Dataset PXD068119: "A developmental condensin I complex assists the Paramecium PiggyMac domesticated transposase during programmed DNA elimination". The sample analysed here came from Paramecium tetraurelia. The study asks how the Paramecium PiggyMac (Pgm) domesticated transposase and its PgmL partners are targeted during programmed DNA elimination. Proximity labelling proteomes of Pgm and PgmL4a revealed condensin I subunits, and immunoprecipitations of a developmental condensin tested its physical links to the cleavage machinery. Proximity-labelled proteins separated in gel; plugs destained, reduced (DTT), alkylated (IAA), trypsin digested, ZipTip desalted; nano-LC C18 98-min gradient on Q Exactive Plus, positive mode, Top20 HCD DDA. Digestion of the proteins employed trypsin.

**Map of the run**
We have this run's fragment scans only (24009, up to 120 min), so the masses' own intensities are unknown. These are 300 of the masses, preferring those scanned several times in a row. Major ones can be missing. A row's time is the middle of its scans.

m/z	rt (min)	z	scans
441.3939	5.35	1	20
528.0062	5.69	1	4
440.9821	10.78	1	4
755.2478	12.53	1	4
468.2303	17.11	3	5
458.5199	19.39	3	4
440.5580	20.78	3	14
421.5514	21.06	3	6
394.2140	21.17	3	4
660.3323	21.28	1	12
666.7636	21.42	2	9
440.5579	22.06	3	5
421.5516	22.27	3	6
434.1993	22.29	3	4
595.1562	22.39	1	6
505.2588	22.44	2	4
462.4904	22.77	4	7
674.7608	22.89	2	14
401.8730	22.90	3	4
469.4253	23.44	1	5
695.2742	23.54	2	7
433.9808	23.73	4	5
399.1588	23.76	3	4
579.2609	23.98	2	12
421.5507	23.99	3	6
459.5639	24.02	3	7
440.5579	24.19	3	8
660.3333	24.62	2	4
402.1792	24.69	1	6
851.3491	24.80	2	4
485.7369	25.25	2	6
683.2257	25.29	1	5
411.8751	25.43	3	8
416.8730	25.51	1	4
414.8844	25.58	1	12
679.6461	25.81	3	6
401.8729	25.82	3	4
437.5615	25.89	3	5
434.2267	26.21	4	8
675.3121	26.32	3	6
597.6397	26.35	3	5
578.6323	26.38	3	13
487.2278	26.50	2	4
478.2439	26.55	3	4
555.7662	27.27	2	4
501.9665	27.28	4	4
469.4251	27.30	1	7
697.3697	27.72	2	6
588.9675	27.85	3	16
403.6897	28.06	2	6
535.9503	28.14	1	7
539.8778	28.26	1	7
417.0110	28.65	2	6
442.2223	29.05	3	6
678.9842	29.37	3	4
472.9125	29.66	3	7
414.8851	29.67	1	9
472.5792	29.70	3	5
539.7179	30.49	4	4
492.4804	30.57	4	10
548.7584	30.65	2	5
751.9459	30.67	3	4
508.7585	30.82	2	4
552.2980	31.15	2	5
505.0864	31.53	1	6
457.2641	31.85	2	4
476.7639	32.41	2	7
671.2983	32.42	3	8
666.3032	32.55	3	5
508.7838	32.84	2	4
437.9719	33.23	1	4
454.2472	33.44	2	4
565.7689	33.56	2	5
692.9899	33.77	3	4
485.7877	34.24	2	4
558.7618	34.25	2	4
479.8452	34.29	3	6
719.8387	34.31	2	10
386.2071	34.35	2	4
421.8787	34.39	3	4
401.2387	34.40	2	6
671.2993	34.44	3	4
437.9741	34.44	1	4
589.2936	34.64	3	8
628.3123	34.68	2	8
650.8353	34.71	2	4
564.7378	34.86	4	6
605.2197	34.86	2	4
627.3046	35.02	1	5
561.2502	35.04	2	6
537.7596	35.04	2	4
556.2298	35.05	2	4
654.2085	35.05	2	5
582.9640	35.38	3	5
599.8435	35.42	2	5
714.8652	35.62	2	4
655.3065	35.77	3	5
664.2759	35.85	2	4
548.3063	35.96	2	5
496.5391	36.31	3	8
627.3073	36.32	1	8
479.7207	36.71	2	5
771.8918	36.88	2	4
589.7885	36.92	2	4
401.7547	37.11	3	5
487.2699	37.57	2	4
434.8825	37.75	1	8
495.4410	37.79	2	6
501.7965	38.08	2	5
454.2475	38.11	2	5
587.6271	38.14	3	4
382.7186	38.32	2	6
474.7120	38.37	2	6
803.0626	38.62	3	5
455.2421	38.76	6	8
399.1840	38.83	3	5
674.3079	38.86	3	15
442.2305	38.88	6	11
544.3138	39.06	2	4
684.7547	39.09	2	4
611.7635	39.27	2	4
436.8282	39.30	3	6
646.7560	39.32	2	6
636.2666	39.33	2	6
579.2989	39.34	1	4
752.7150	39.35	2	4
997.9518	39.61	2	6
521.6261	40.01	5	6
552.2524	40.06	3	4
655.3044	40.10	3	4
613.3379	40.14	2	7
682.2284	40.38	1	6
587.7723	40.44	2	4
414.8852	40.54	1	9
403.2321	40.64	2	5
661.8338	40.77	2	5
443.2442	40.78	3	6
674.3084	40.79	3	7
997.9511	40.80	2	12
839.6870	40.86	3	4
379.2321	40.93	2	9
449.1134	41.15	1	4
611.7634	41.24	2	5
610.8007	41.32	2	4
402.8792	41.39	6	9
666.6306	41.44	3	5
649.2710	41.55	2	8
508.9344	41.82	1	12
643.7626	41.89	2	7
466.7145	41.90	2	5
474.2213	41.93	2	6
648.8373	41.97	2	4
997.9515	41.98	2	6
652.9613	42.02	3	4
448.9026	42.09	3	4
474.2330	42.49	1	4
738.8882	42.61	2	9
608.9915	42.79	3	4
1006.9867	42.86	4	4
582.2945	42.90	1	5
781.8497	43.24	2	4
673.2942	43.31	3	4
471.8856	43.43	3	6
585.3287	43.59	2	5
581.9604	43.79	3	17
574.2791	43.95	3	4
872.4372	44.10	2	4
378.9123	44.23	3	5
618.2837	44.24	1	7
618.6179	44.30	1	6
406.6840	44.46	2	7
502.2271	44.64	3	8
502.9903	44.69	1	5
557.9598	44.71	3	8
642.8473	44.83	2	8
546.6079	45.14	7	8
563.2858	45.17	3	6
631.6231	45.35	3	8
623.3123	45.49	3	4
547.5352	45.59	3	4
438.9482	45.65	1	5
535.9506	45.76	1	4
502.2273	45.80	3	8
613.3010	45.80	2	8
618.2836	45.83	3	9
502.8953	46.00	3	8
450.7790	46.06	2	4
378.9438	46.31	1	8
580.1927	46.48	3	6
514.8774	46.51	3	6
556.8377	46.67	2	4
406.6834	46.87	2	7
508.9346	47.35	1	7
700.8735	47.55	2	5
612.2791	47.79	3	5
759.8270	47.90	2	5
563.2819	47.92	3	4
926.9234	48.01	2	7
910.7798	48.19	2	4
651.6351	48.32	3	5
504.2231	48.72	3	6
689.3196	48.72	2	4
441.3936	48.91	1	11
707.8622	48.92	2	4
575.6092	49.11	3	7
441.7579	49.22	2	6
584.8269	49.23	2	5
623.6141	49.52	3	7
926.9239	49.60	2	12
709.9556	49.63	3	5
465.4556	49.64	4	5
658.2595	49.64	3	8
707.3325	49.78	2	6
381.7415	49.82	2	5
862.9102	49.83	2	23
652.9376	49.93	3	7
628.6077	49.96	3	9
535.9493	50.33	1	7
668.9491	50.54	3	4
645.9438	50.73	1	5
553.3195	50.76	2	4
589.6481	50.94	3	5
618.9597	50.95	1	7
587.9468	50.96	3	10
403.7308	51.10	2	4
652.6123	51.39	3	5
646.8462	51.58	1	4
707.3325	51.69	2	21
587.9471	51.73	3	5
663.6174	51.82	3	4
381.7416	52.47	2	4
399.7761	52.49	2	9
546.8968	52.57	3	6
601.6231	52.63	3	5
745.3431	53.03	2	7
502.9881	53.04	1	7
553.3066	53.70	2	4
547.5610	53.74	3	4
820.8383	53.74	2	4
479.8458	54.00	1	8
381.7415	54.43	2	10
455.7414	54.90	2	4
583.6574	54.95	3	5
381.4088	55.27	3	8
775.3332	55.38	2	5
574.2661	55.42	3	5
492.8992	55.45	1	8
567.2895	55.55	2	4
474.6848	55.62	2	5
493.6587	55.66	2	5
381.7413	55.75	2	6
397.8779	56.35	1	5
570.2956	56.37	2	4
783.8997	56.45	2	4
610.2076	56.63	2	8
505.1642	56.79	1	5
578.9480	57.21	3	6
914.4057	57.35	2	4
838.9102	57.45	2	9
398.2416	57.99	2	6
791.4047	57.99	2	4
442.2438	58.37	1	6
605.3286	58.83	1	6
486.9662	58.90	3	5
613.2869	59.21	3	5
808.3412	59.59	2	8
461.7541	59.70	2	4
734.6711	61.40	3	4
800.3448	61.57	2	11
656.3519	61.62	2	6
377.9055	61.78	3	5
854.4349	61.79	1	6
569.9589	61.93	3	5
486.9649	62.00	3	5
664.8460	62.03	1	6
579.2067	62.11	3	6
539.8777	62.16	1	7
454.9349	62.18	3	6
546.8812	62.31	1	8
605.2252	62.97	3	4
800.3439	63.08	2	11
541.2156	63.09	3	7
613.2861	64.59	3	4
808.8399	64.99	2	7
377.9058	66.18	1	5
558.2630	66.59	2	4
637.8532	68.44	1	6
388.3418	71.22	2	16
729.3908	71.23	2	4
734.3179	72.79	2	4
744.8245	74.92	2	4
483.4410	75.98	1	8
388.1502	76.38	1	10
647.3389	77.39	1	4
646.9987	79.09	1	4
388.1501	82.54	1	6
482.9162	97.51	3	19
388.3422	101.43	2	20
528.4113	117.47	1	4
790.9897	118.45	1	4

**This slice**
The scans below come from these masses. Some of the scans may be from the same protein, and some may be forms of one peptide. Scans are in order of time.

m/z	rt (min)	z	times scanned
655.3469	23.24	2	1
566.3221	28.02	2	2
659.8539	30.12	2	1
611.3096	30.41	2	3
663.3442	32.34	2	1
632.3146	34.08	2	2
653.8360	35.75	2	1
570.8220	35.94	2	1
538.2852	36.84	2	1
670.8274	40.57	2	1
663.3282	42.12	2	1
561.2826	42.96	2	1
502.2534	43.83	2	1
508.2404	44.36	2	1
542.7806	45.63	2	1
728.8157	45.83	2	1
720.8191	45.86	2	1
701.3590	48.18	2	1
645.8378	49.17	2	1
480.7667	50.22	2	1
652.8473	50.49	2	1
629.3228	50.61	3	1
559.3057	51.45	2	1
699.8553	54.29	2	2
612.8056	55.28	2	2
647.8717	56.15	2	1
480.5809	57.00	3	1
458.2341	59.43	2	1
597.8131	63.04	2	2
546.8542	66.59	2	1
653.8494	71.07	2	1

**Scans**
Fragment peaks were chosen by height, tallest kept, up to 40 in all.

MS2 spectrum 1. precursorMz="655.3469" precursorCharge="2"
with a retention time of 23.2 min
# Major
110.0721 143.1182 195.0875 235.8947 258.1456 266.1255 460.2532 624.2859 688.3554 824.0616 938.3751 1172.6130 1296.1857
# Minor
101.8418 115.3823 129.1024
Fragment ions: {"460.2532": "y5", "688.3554": "y7", "1172.6130": "y13", "195.0875": "b2", "266.1255": "b3", "129.1024": "y1-H2O", "258.1456": "y3-NH3", "110.0721": "immonium H"}
Rank 1: HGAVSVALDANGAK, probability 0.90

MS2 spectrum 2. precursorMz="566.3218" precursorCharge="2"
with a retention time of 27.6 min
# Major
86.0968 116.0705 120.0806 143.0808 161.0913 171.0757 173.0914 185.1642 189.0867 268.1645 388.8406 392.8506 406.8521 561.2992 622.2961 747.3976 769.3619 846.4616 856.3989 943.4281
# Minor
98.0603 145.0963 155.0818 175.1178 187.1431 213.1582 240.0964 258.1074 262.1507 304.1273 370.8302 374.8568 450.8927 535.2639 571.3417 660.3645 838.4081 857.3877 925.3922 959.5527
Fragment ions: {"561.2992": "y5", "660.3645": "y6", "747.3976": "y7", "846.4616": "y8", "959.5527": "y9", "173.0914": "b2", "571.3417": "b6", "155.0818": "b2-H2O", "268.1645": "b3-H2O", "145.0963": "a2", "86.0968": "immonium L/I"}
Rank 1: ATIVSVNNSVK, probability 0.99

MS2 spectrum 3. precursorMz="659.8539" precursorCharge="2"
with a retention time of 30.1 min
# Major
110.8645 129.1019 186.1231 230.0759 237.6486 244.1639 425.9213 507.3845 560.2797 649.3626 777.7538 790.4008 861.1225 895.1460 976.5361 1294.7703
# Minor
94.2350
Fragment ions: {"244.1639": "y2", "649.3626": "y6", "976.5361": "y9", "230.0759": "b2", "129.1019": "y1-H2O", "186.1231": "internal GK"}
Rank 1: DNIEVVGYGKPK, probability 0.90

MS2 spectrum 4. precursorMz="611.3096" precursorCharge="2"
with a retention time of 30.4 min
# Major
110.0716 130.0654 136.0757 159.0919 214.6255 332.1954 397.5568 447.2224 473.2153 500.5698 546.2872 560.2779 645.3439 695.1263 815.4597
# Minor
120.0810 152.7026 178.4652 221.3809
Fragment ions: {"332.1954": "y3", "447.2224": "y4", "546.2872": "y5", "645.3439": "y6", "815.4597": "y8", "136.0757": "immonium Y"}
Rank 1: YDQGIVVN(+0.98)GQK, probability 0.95

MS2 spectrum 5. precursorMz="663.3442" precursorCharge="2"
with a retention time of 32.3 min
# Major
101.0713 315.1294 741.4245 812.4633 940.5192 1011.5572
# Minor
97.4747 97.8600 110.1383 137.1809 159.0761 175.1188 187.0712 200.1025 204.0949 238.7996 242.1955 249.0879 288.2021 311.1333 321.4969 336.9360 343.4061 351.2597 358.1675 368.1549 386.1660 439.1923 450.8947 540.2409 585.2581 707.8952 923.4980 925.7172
Fragment ions: {"175.1188": "y1", "288.2021": "y2", "741.4245": "y6", "812.4633": "y7", "940.5192": "y8", "1011.5572": "y9", "187.0712": "b2", "315.1294": "b3", "386.1660": "b4", "585.2581": "b6", "923.4980": "y8-NH3", "368.1549": "b4-H2O", "159.0761": "a2", "200.1025": "internal QA", "101.0713": "immonium Q"}
Rank 1: GEQAQAPINEIR, probability 0.99

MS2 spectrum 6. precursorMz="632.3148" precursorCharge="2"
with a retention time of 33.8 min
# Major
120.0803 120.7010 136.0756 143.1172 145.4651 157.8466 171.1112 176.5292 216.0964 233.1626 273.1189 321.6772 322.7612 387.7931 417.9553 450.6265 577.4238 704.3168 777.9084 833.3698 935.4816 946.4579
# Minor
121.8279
Fragment ions: {"704.3168": "y6", "833.3698": "y7", "946.4579": "y8", "171.1112": "b2", "143.1172": "a2", "120.0803": "immonium F"}
Rank 1: AVFLEENANEK, probability 0.90

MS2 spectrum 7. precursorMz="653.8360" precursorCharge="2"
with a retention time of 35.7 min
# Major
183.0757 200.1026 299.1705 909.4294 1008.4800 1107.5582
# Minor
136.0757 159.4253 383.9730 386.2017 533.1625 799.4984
Fragment ions: {"909.4294": "y7", "1107.5582": "y9", "200.1026": "b2", "299.1705": "b3", "386.2017": "y3-NH3", "183.0757": "b2-NH3", "136.0757": "immonium Y"}
Rank 1: AQVVDYDLQQK, probability 0.90

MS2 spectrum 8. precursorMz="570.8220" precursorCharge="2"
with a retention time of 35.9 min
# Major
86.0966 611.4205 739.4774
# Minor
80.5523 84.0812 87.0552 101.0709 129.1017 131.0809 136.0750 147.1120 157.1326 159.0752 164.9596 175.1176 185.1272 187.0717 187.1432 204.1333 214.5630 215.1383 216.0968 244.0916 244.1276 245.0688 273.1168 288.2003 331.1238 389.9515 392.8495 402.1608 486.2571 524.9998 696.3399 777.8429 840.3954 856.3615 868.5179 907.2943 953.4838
Fragment ions: {"175.1176": "y1", "288.2003": "y2", "611.4205": "y5", "739.4774": "y6", "868.5179": "y7", "159.0752": "b2", "273.1168": "b3", "402.1608": "b4", "131.0809": "a2", "216.0968": "internal NE-CO", "244.0916": "internal NE", "331.1238": "internal SNE", "86.0966": "immonium L/I", "87.0552": "immonium N", "101.0709": "immonium Q"}
Rank 1: ASNEQPIILR, probability 0.99

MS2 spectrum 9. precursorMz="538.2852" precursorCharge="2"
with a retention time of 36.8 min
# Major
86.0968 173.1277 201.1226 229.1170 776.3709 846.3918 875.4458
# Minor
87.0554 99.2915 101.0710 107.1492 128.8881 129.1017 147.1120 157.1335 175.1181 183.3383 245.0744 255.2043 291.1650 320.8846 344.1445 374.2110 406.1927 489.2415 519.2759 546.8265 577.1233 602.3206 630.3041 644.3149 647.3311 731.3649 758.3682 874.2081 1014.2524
Fragment ions: {"147.1120": "y1", "291.1650": "y3", "406.1927": "y4", "519.2759": "y5", "647.3311": "y6", "776.3709": "y7", "875.4458": "y8", "201.1226": "b2", "129.1017": "y1-H2O", "630.3041": "y6-NH3", "758.3682": "y7-H2O", "173.1277": "a2", "229.1170": "internal VE", "86.0968": "immonium L/I", "101.0710": "immonium Q"}
Rank 1: SIVEQLDGSK, probability 0.99

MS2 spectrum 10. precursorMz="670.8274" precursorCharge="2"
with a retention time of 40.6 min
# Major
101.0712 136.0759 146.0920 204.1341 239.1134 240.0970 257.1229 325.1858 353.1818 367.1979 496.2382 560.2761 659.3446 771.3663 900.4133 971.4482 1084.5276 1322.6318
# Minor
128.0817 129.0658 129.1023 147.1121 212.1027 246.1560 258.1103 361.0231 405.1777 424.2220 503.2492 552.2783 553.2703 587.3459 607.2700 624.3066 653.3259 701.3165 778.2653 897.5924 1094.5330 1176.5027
Fragment ions: {"147.1121": "y1", "204.1341": "y2", "367.1979": "y3", "496.2382": "y4", "624.3066": "y5", "771.3663": "y6", "900.4133": "y7", "971.4482": "y8", "1084.5276": "y9", "257.1229": "b2", "129.1023": "y1-H2O", "607.2700": "y5-NH3", "239.1134": "b2-H2O", "240.0970": "b2-NH3", "353.1818": "b3-NH3", "424.2220": "b4-NH3", "552.2783": "b5-H2O", "553.2703": "b5-NH3", "101.0712": "a1", "258.1103": "internal QE", "405.1777": "internal EFQ", "136.0759": "immonium Y"}
Rank 1: QQLAEFQEYGK, probability 0.99

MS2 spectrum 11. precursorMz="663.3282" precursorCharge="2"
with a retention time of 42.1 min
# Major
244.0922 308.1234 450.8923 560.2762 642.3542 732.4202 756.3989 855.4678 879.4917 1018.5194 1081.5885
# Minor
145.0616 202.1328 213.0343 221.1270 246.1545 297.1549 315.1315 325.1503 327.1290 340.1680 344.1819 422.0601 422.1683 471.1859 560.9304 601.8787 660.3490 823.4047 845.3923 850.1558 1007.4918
Fragment ions: {"246.1545": "y2", "642.3542": "y6", "756.3989": "y7", "855.4678": "y8", "1018.5194": "y9", "145.0616": "b2", "308.1234": "b3", "471.1859": "b4"}
Rank 1: SGYYVNPEAVAR, probability 0.99

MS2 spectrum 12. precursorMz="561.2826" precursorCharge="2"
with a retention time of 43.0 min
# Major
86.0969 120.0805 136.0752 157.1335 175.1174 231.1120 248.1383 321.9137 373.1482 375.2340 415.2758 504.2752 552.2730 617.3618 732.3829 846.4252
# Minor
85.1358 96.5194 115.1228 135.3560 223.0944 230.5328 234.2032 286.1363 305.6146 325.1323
Fragment ions: {"175.1174": "y1", "375.2340": "y3", "504.2752": "y4", "617.3618": "y5", "732.3829": "y6", "846.4252": "y7", "373.1482": "b3-NH3", "248.1383": "a2", "552.2730": "precursor-H2O^2", "86.0969": "immonium L/I", "120.0805": "immonium F"}
Rank 1: QFNDLESIR, probability 0.99

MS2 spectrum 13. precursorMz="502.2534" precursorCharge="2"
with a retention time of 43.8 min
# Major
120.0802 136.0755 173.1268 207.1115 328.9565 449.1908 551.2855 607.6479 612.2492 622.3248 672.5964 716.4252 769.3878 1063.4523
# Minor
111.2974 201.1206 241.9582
Fragment ions: {"551.2855": "y4", "622.3248": "y5", "769.3878": "y6", "207.1115": "a2", "120.0802": "immonium F", "136.0755": "immonium Y"}
Rank 1: YAFAQTFR, probability 0.90

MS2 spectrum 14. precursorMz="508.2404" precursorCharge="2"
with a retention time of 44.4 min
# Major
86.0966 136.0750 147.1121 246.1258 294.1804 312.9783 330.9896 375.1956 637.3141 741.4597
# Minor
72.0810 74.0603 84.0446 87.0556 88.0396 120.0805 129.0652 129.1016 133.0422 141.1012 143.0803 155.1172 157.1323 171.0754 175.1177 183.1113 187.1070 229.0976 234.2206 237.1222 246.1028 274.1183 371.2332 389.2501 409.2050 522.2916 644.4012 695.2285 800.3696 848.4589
Fragment ions: {"147.1121": "y1", "294.1804": "y2", "409.2050": "y3", "522.2916": "y4", "637.3141": "y5", "800.3696": "y6", "129.1016": "y1-H2O", "87.0556": "a1", "74.0603": "immonium T", "86.0966": "immonium L/I", "88.0396": "immonium D", "120.0805": "immonium F", "136.0750": "immonium Y"}
Rank 1: NTYDLDFK, probability 0.99

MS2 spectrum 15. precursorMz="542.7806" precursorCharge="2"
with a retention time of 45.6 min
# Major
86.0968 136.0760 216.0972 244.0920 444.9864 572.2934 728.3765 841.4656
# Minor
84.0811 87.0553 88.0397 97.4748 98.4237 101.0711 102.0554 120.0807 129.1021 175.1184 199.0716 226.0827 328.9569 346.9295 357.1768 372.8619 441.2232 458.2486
Fragment ions: {"175.1184": "y1", "458.2486": "y3", "572.2934": "y4", "728.3765": "y6", "841.4656": "y7", "244.0920": "b2", "357.1768": "b3", "441.2232": "y3-NH3", "226.0827": "b2-H2O", "87.0553": "a1", "216.0972": "a2", "86.0968": "immonium L/I", "102.0554": "immonium E"}
Rank 1: NELGVNPWR, probability 0.99

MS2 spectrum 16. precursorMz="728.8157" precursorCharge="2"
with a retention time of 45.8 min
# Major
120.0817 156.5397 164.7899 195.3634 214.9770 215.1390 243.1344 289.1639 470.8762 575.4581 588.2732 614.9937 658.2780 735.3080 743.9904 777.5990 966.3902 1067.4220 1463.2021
Fragment ions: {"289.1639": "y2", "588.2732": "y5", "735.3080": "y6", "966.3902": "y8", "1067.4220": "y9", "243.1344": "b2", "215.1390": "a2", "120.0817": "immonium F"}
Rank 1: EIFTC(+57.02)AM(+15.99)SPDNR, probability 0.99

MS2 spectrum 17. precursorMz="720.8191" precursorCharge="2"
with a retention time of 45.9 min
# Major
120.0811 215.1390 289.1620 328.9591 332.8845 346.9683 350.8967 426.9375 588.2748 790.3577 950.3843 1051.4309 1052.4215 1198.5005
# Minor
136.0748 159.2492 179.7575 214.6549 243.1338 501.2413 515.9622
Compared with scan 16, the neutral mass is about 15.99 Da lighter. The peaks in common include that scan's b2, y2 and y5. Shifted by that mass: scan 16's y8 to 950.3843, y9 to 1051.4309.
Fragment ions: {"289.1620": "y2", "501.2413": "y4", "588.2748": "y5", "790.3577": "y7", "950.3843": "y8", "1051.4309": "y9", "1198.5005": "y10", "243.1338": "b2", "215.1390": "a2", "120.0811": "immonium F"}
Rank 1: EIFTC(+57.02)AMSPDNR, probability 0.99

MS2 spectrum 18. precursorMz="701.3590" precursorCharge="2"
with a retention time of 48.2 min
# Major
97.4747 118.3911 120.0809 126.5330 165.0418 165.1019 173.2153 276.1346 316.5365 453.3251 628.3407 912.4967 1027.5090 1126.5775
Fragment ions: {"628.3407": "y5", "912.4967": "y8", "1027.5090": "y9", "1126.5775": "y10", "276.1346": "b2", "120.0809": "immonium F"}
Rank 1: FQVDGNLPVEQR, probability 0.90

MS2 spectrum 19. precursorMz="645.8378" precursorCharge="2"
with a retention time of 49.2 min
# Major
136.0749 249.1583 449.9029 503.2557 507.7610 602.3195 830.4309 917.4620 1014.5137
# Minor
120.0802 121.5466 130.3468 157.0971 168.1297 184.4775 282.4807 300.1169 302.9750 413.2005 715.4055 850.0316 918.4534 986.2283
Fragment ions: {"503.2557": "y4", "602.3195": "y5", "715.4055": "y6", "830.4309": "y7", "1014.5137": "y9", "507.7610": "y9^2", "917.4620": "b8", "249.1583": "a2", "300.1169": "internal PSD", "413.2005": "internal PSDI", "136.0749": "immonium Y"}
Rank 1: LYPSDIVEQAR, probability 0.99

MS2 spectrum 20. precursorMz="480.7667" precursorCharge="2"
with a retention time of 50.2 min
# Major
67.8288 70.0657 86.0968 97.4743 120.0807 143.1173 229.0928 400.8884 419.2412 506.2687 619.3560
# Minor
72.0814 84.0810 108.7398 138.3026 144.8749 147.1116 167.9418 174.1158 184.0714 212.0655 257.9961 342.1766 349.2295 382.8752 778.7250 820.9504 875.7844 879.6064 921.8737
Fragment ions: {"419.2412": "y3", "506.2687": "y4", "619.3560": "y5", "229.0928": "b2", "342.1766": "b3", "212.0655": "b2-NH3", "70.0657": "immonium P", "86.0968": "immonium L/I", "120.0807": "immonium F"}
Rank 1: NNILSPFR, probability 0.95

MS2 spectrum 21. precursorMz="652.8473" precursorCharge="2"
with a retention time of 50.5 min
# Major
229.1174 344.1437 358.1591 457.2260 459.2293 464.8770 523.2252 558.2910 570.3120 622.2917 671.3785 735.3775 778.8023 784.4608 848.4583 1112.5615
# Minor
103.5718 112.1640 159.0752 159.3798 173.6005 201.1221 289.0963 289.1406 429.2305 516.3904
Fragment ions: {"523.2252": "y5", "622.2917": "y6", "735.3775": "y7", "848.4583": "y8", "229.1174": "b2", "358.1591": "b3", "457.2260": "b4", "570.3120": "b5", "459.2293": "y5-CH4SO", "671.3785": "y7-CH4SO", "784.4608": "y8-CH4SO", "1112.5615": "b11-H2O", "201.1221": "a2", "429.2305": "a4", "344.1437": "internal DEV"}
Rank 1: IDEVILVGGM(+15.99)SR, probability 0.99

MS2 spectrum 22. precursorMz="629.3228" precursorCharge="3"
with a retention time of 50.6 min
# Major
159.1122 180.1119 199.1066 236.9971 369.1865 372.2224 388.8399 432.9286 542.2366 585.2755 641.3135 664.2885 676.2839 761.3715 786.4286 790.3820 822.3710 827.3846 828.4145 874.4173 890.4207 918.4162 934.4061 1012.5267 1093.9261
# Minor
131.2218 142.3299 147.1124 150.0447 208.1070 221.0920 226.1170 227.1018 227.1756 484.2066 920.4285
Fragment ions: {"147.1124": "y1", "372.2224": "y3", "786.4286": "y7", "1012.5267": "y9", "664.2885": "b6", "874.4173": "b8", "226.1170": "b3-H2O", "159.1122": "a2", "641.3135": "internal PESEVV"}
Rank 1: SVGYQEPLPESEVVPQK, probability 0.90

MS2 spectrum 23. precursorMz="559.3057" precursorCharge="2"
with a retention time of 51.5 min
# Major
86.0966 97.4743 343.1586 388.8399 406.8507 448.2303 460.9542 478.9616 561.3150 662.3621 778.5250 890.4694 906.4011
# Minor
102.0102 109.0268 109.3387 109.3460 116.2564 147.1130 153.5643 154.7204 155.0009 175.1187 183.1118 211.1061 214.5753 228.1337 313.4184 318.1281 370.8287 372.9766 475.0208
Fragment ions: {"175.1187": "y1", "448.2303": "y3", "561.3150": "y4", "662.3621": "y5", "890.4694": "y7", "228.1337": "b2", "343.1586": "b3", "211.1061": "b2-NH3", "86.0966": "immonium L/I"}
Rank 1: LNDLTLIC(+57.02)R, probability 0.99

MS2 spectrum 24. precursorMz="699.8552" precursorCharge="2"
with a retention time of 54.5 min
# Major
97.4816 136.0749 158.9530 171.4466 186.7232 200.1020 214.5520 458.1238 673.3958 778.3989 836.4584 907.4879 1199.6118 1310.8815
Fragment ions: {"673.3958": "y6", "836.4584": "y7", "907.4879": "y8", "200.1020": "b2", "136.0749": "immonium Y"}
Rank 1: QAYEAYSALLNR, probability 0.90

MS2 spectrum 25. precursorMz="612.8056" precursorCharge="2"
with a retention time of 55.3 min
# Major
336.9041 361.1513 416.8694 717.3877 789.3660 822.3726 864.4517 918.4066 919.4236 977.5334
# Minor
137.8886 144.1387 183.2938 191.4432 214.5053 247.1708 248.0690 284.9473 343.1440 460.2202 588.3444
Fragment ions: {"588.3444": "y5", "717.3877": "y6", "864.4517": "y7", "977.5334": "y8", "248.0690": "b2", "361.1513": "b3", "343.1440": "b3-H2O"}
Rank 1: C(+57.02)SLFEVSNIR, probability 0.90

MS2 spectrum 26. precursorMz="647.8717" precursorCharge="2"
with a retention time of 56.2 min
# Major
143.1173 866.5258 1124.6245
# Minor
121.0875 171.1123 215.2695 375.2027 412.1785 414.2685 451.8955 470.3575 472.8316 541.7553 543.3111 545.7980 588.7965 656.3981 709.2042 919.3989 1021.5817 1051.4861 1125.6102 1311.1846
Fragment ions: {"414.2685": "y4", "543.3111": "y5", "656.3981": "y6", "866.5258": "y8", "1124.6245": "y11", "171.1123": "b2", "412.1785": "b5-NH3", "143.1173": "a2"}
Rank 1: GISGNPLIEGPLK, probability 0.90

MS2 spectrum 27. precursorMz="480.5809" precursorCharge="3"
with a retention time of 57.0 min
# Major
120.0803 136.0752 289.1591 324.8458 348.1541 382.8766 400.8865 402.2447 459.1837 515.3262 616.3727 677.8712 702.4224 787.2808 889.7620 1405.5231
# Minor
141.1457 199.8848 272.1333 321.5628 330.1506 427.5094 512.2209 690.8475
Fragment ions: {"289.1591": "y2", "402.2447": "y3", "515.3262": "y4", "616.3727": "y5", "272.1333": "y2-NH3", "330.1506": "b3-NH3", "459.1837": "b4-NH3", "348.1541": "internal AFE", "120.0803": "immonium F", "136.0752": "immonium Y"}
Rank 1: QAFEAYNTLLNR, probability 0.90

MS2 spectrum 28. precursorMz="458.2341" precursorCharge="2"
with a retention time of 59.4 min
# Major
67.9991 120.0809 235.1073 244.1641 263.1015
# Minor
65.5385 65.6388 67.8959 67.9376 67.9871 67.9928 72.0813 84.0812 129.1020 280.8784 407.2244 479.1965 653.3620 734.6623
Fragment ions: {"244.1641": "y2", "407.2244": "y3", "653.3620": "y5", "263.1015": "b2", "129.1020": "y1-H2O", "235.1073": "a2", "72.0813": "immonium V", "84.0812": "immonium K-NH3", "120.0809": "immonium F"}
Rank 1: DFVFYPK, probability 0.85; or none of these, probability 0.15

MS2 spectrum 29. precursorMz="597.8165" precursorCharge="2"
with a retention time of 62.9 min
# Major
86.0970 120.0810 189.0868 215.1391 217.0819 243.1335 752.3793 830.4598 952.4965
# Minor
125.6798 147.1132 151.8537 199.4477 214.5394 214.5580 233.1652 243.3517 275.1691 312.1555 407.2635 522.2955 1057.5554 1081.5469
Fragment ions: {"147.1132": "y1", "407.2635": "y3", "522.2955": "y4", "752.3793": "y6", "952.4965": "y8", "1081.5469": "y9", "243.1335": "b2", "312.1555": "b3-H2O", "215.1391": "a2", "189.0868": "internal ES-CO", "217.0819": "internal ES", "86.0970": "immonium L/I", "120.0810": "immonium F"}
Rank 1: LESLTEDFLK, probability 0.99

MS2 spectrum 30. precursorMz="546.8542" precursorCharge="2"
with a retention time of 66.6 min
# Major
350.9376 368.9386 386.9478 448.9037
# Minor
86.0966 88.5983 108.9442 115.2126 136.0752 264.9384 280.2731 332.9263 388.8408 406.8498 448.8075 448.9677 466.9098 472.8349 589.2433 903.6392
Fragment ions: -
Rank 1: not identified

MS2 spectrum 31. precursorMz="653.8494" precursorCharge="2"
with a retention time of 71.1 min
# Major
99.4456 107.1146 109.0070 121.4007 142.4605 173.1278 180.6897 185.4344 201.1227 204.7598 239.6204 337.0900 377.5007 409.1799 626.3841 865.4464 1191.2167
Fragment ions: {"409.1799": "y3", "865.4464": "y7", "201.1227": "b2", "173.1278": "a2"}
Rank 1: SILQLLETM(+15.99)DK, probability 0.90

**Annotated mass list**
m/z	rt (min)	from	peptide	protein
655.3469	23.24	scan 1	HGAVSVALDANGAK	Chromosome undetermined scaffold_48, whole genome shotgun sequence (Q6PRD4)
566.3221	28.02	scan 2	ATIVSVNNSVK	Uncharacterized protein (A0CCC7)
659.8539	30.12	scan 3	DNIEVVGYGKPK	Elongation factor Tu (A0EFI6)
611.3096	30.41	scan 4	YDQGIVVN(+0.98)GQK	Glyceraldehyde-3-phosphate dehydrogenase (A0D552)
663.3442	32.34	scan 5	GEQAQAPINEIR	DNA/RNA-binding protein Alba-like domain-containing protein (A0CJI3)
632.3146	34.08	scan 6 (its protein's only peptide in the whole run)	AVFLEENANEK	Ubiquitin-like domain-containing protein (A0CL64) (rests on one peptide)
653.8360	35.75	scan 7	AQVVDYDLQQK	a variant or close relative of inositol-3-phosphate synthase (A0C1R2)
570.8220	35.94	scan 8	ASNEQPIILR	Acyl carrier protein (A0C8X9)
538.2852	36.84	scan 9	SIVEQLDGSK	phosphopyruvate hydratase (Q3SEB6)
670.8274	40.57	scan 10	QQLAEFQEYGK	Elongation factor Tu (A0EFI6)
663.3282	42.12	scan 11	SGYYVNPEAVAR	a variant or close relative of Acyl carrier protein (A0C8X9)
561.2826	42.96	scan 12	QFNDLESIR	Rieske domain-containing protein (A0CYB1)
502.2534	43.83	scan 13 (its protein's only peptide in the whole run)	YAFAQTFR	Elongation factor G, mitochondrial (A0DGW7) (rests on one peptide)
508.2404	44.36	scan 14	NTYDLDFK	phosphopyruvate hydratase (Q3SEB6)
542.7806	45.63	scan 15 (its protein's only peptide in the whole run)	NELGVNPWR	ADP,ATP carrier protein (A0E8W1) (rests on one peptide)
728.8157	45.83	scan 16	EIFTC(+57.02)AM(+15.99)SPDNR	Chromosome undetermined scaffold_48, whole genome shotgun sequence (Q6PRD4)
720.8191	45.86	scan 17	EIFTC(+57.02)AMSPDNR	Chromosome undetermined scaffold_48, whole genome shotgun sequence (Q6PRD4)
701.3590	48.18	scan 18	FQVDGNLPVEQR	Mitochondrial carrier protein (A0BLZ2)
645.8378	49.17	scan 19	LYPSDIVEQAR	Glutathione S-transferase (A0BZQ4)
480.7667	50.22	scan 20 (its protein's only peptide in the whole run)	NNILSPFR	H-type lectin domain-containing protein (A0E9E8) (rests on one peptide)
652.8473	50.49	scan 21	IDEVILVGGM(+15.99)SR	Uncharacterized protein (A0EFB5)
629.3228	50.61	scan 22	SVGYQEPLPESEVVPQK	DNA/RNA-binding protein Alba-like domain-containing protein (A0CJI3)
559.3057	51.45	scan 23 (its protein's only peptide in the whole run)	LNDLTLIC(+57.02)R	a variant or close relative of Serine/threonine-protein phosphatase (A0BZR3) (rests on one peptide)
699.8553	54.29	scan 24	QAYEAYSALLNR	a variant or close relative of Trichocyst matrix protein (A0CSI0)
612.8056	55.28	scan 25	C(+57.02)SLFEVSNIR	Uncharacterized protein (A0BPN2)
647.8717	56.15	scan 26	GISGNPLIEGPLK	C2H2-type domain-containing protein (A0E2A3)
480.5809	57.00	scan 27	QAFEAYNTLLNR	Trichocyst matrix protein (A0CSI0)
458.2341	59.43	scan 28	DFVFYPK	Glutathione S-transferase (A0BZQ4)
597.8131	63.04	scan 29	LESLTEDFLK	Uncharacterized protein (A0EFB5)
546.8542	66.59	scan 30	not assigned	-
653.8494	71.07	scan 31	SILQLLETM(+15.99)DK	Elongation factor Tu (A0EFI6)

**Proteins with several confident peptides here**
- Scans 1, 16 and 17: 2 peptides of Chromosome undetermined scaffold_48, whole genome shotgun sequence (GSPATT00016207001, Q6PRD4). These scans cover residues 113-124 and 302-315 of its 334 residues.
- Scans 3, 10 and 31: 3 peptides of Elongation factor Tu (GSPATT00026400001, A0EFI6). These scans cover residues 58-68, 209-219 and 262-273 of its 471 residues.
- Scans 5 and 22: 2 peptides of DNA/RNA-binding protein Alba-like domain-containing protein (GSPATT00000661001, A0CJI3). These scans cover residues 13-24 and 129-145 of its 290 residues.
- Scans 8 and 11: 2 peptides of Acyl carrier protein (GSPATT00036382001, A0C8X9) or of its close relatives.
- Scans 9 and 14: 2 peptides of phosphopyruvate hydratase (IBLD0042, Q3SEB6). These scans cover residues 98-107 and 268-275 of its 449 residues.
- Scans 19 and 28: 2 peptides of Glutathione S-transferase (GSPATT00005873001, A0BZQ4). These scans cover residues 83-93 and 114-120 of its 230 residues.
- Scans 21 and 29: 2 peptides of Uncharacterized protein (GSPATT00026329001, A0EFB5). These scans cover residues 327-336 and 356-367 of its 665 residues.
- Scans 24 and 27: 2 peptides of Trichocyst matrix protein (GSPATT00010019001, A0CSI0) or of its close relatives.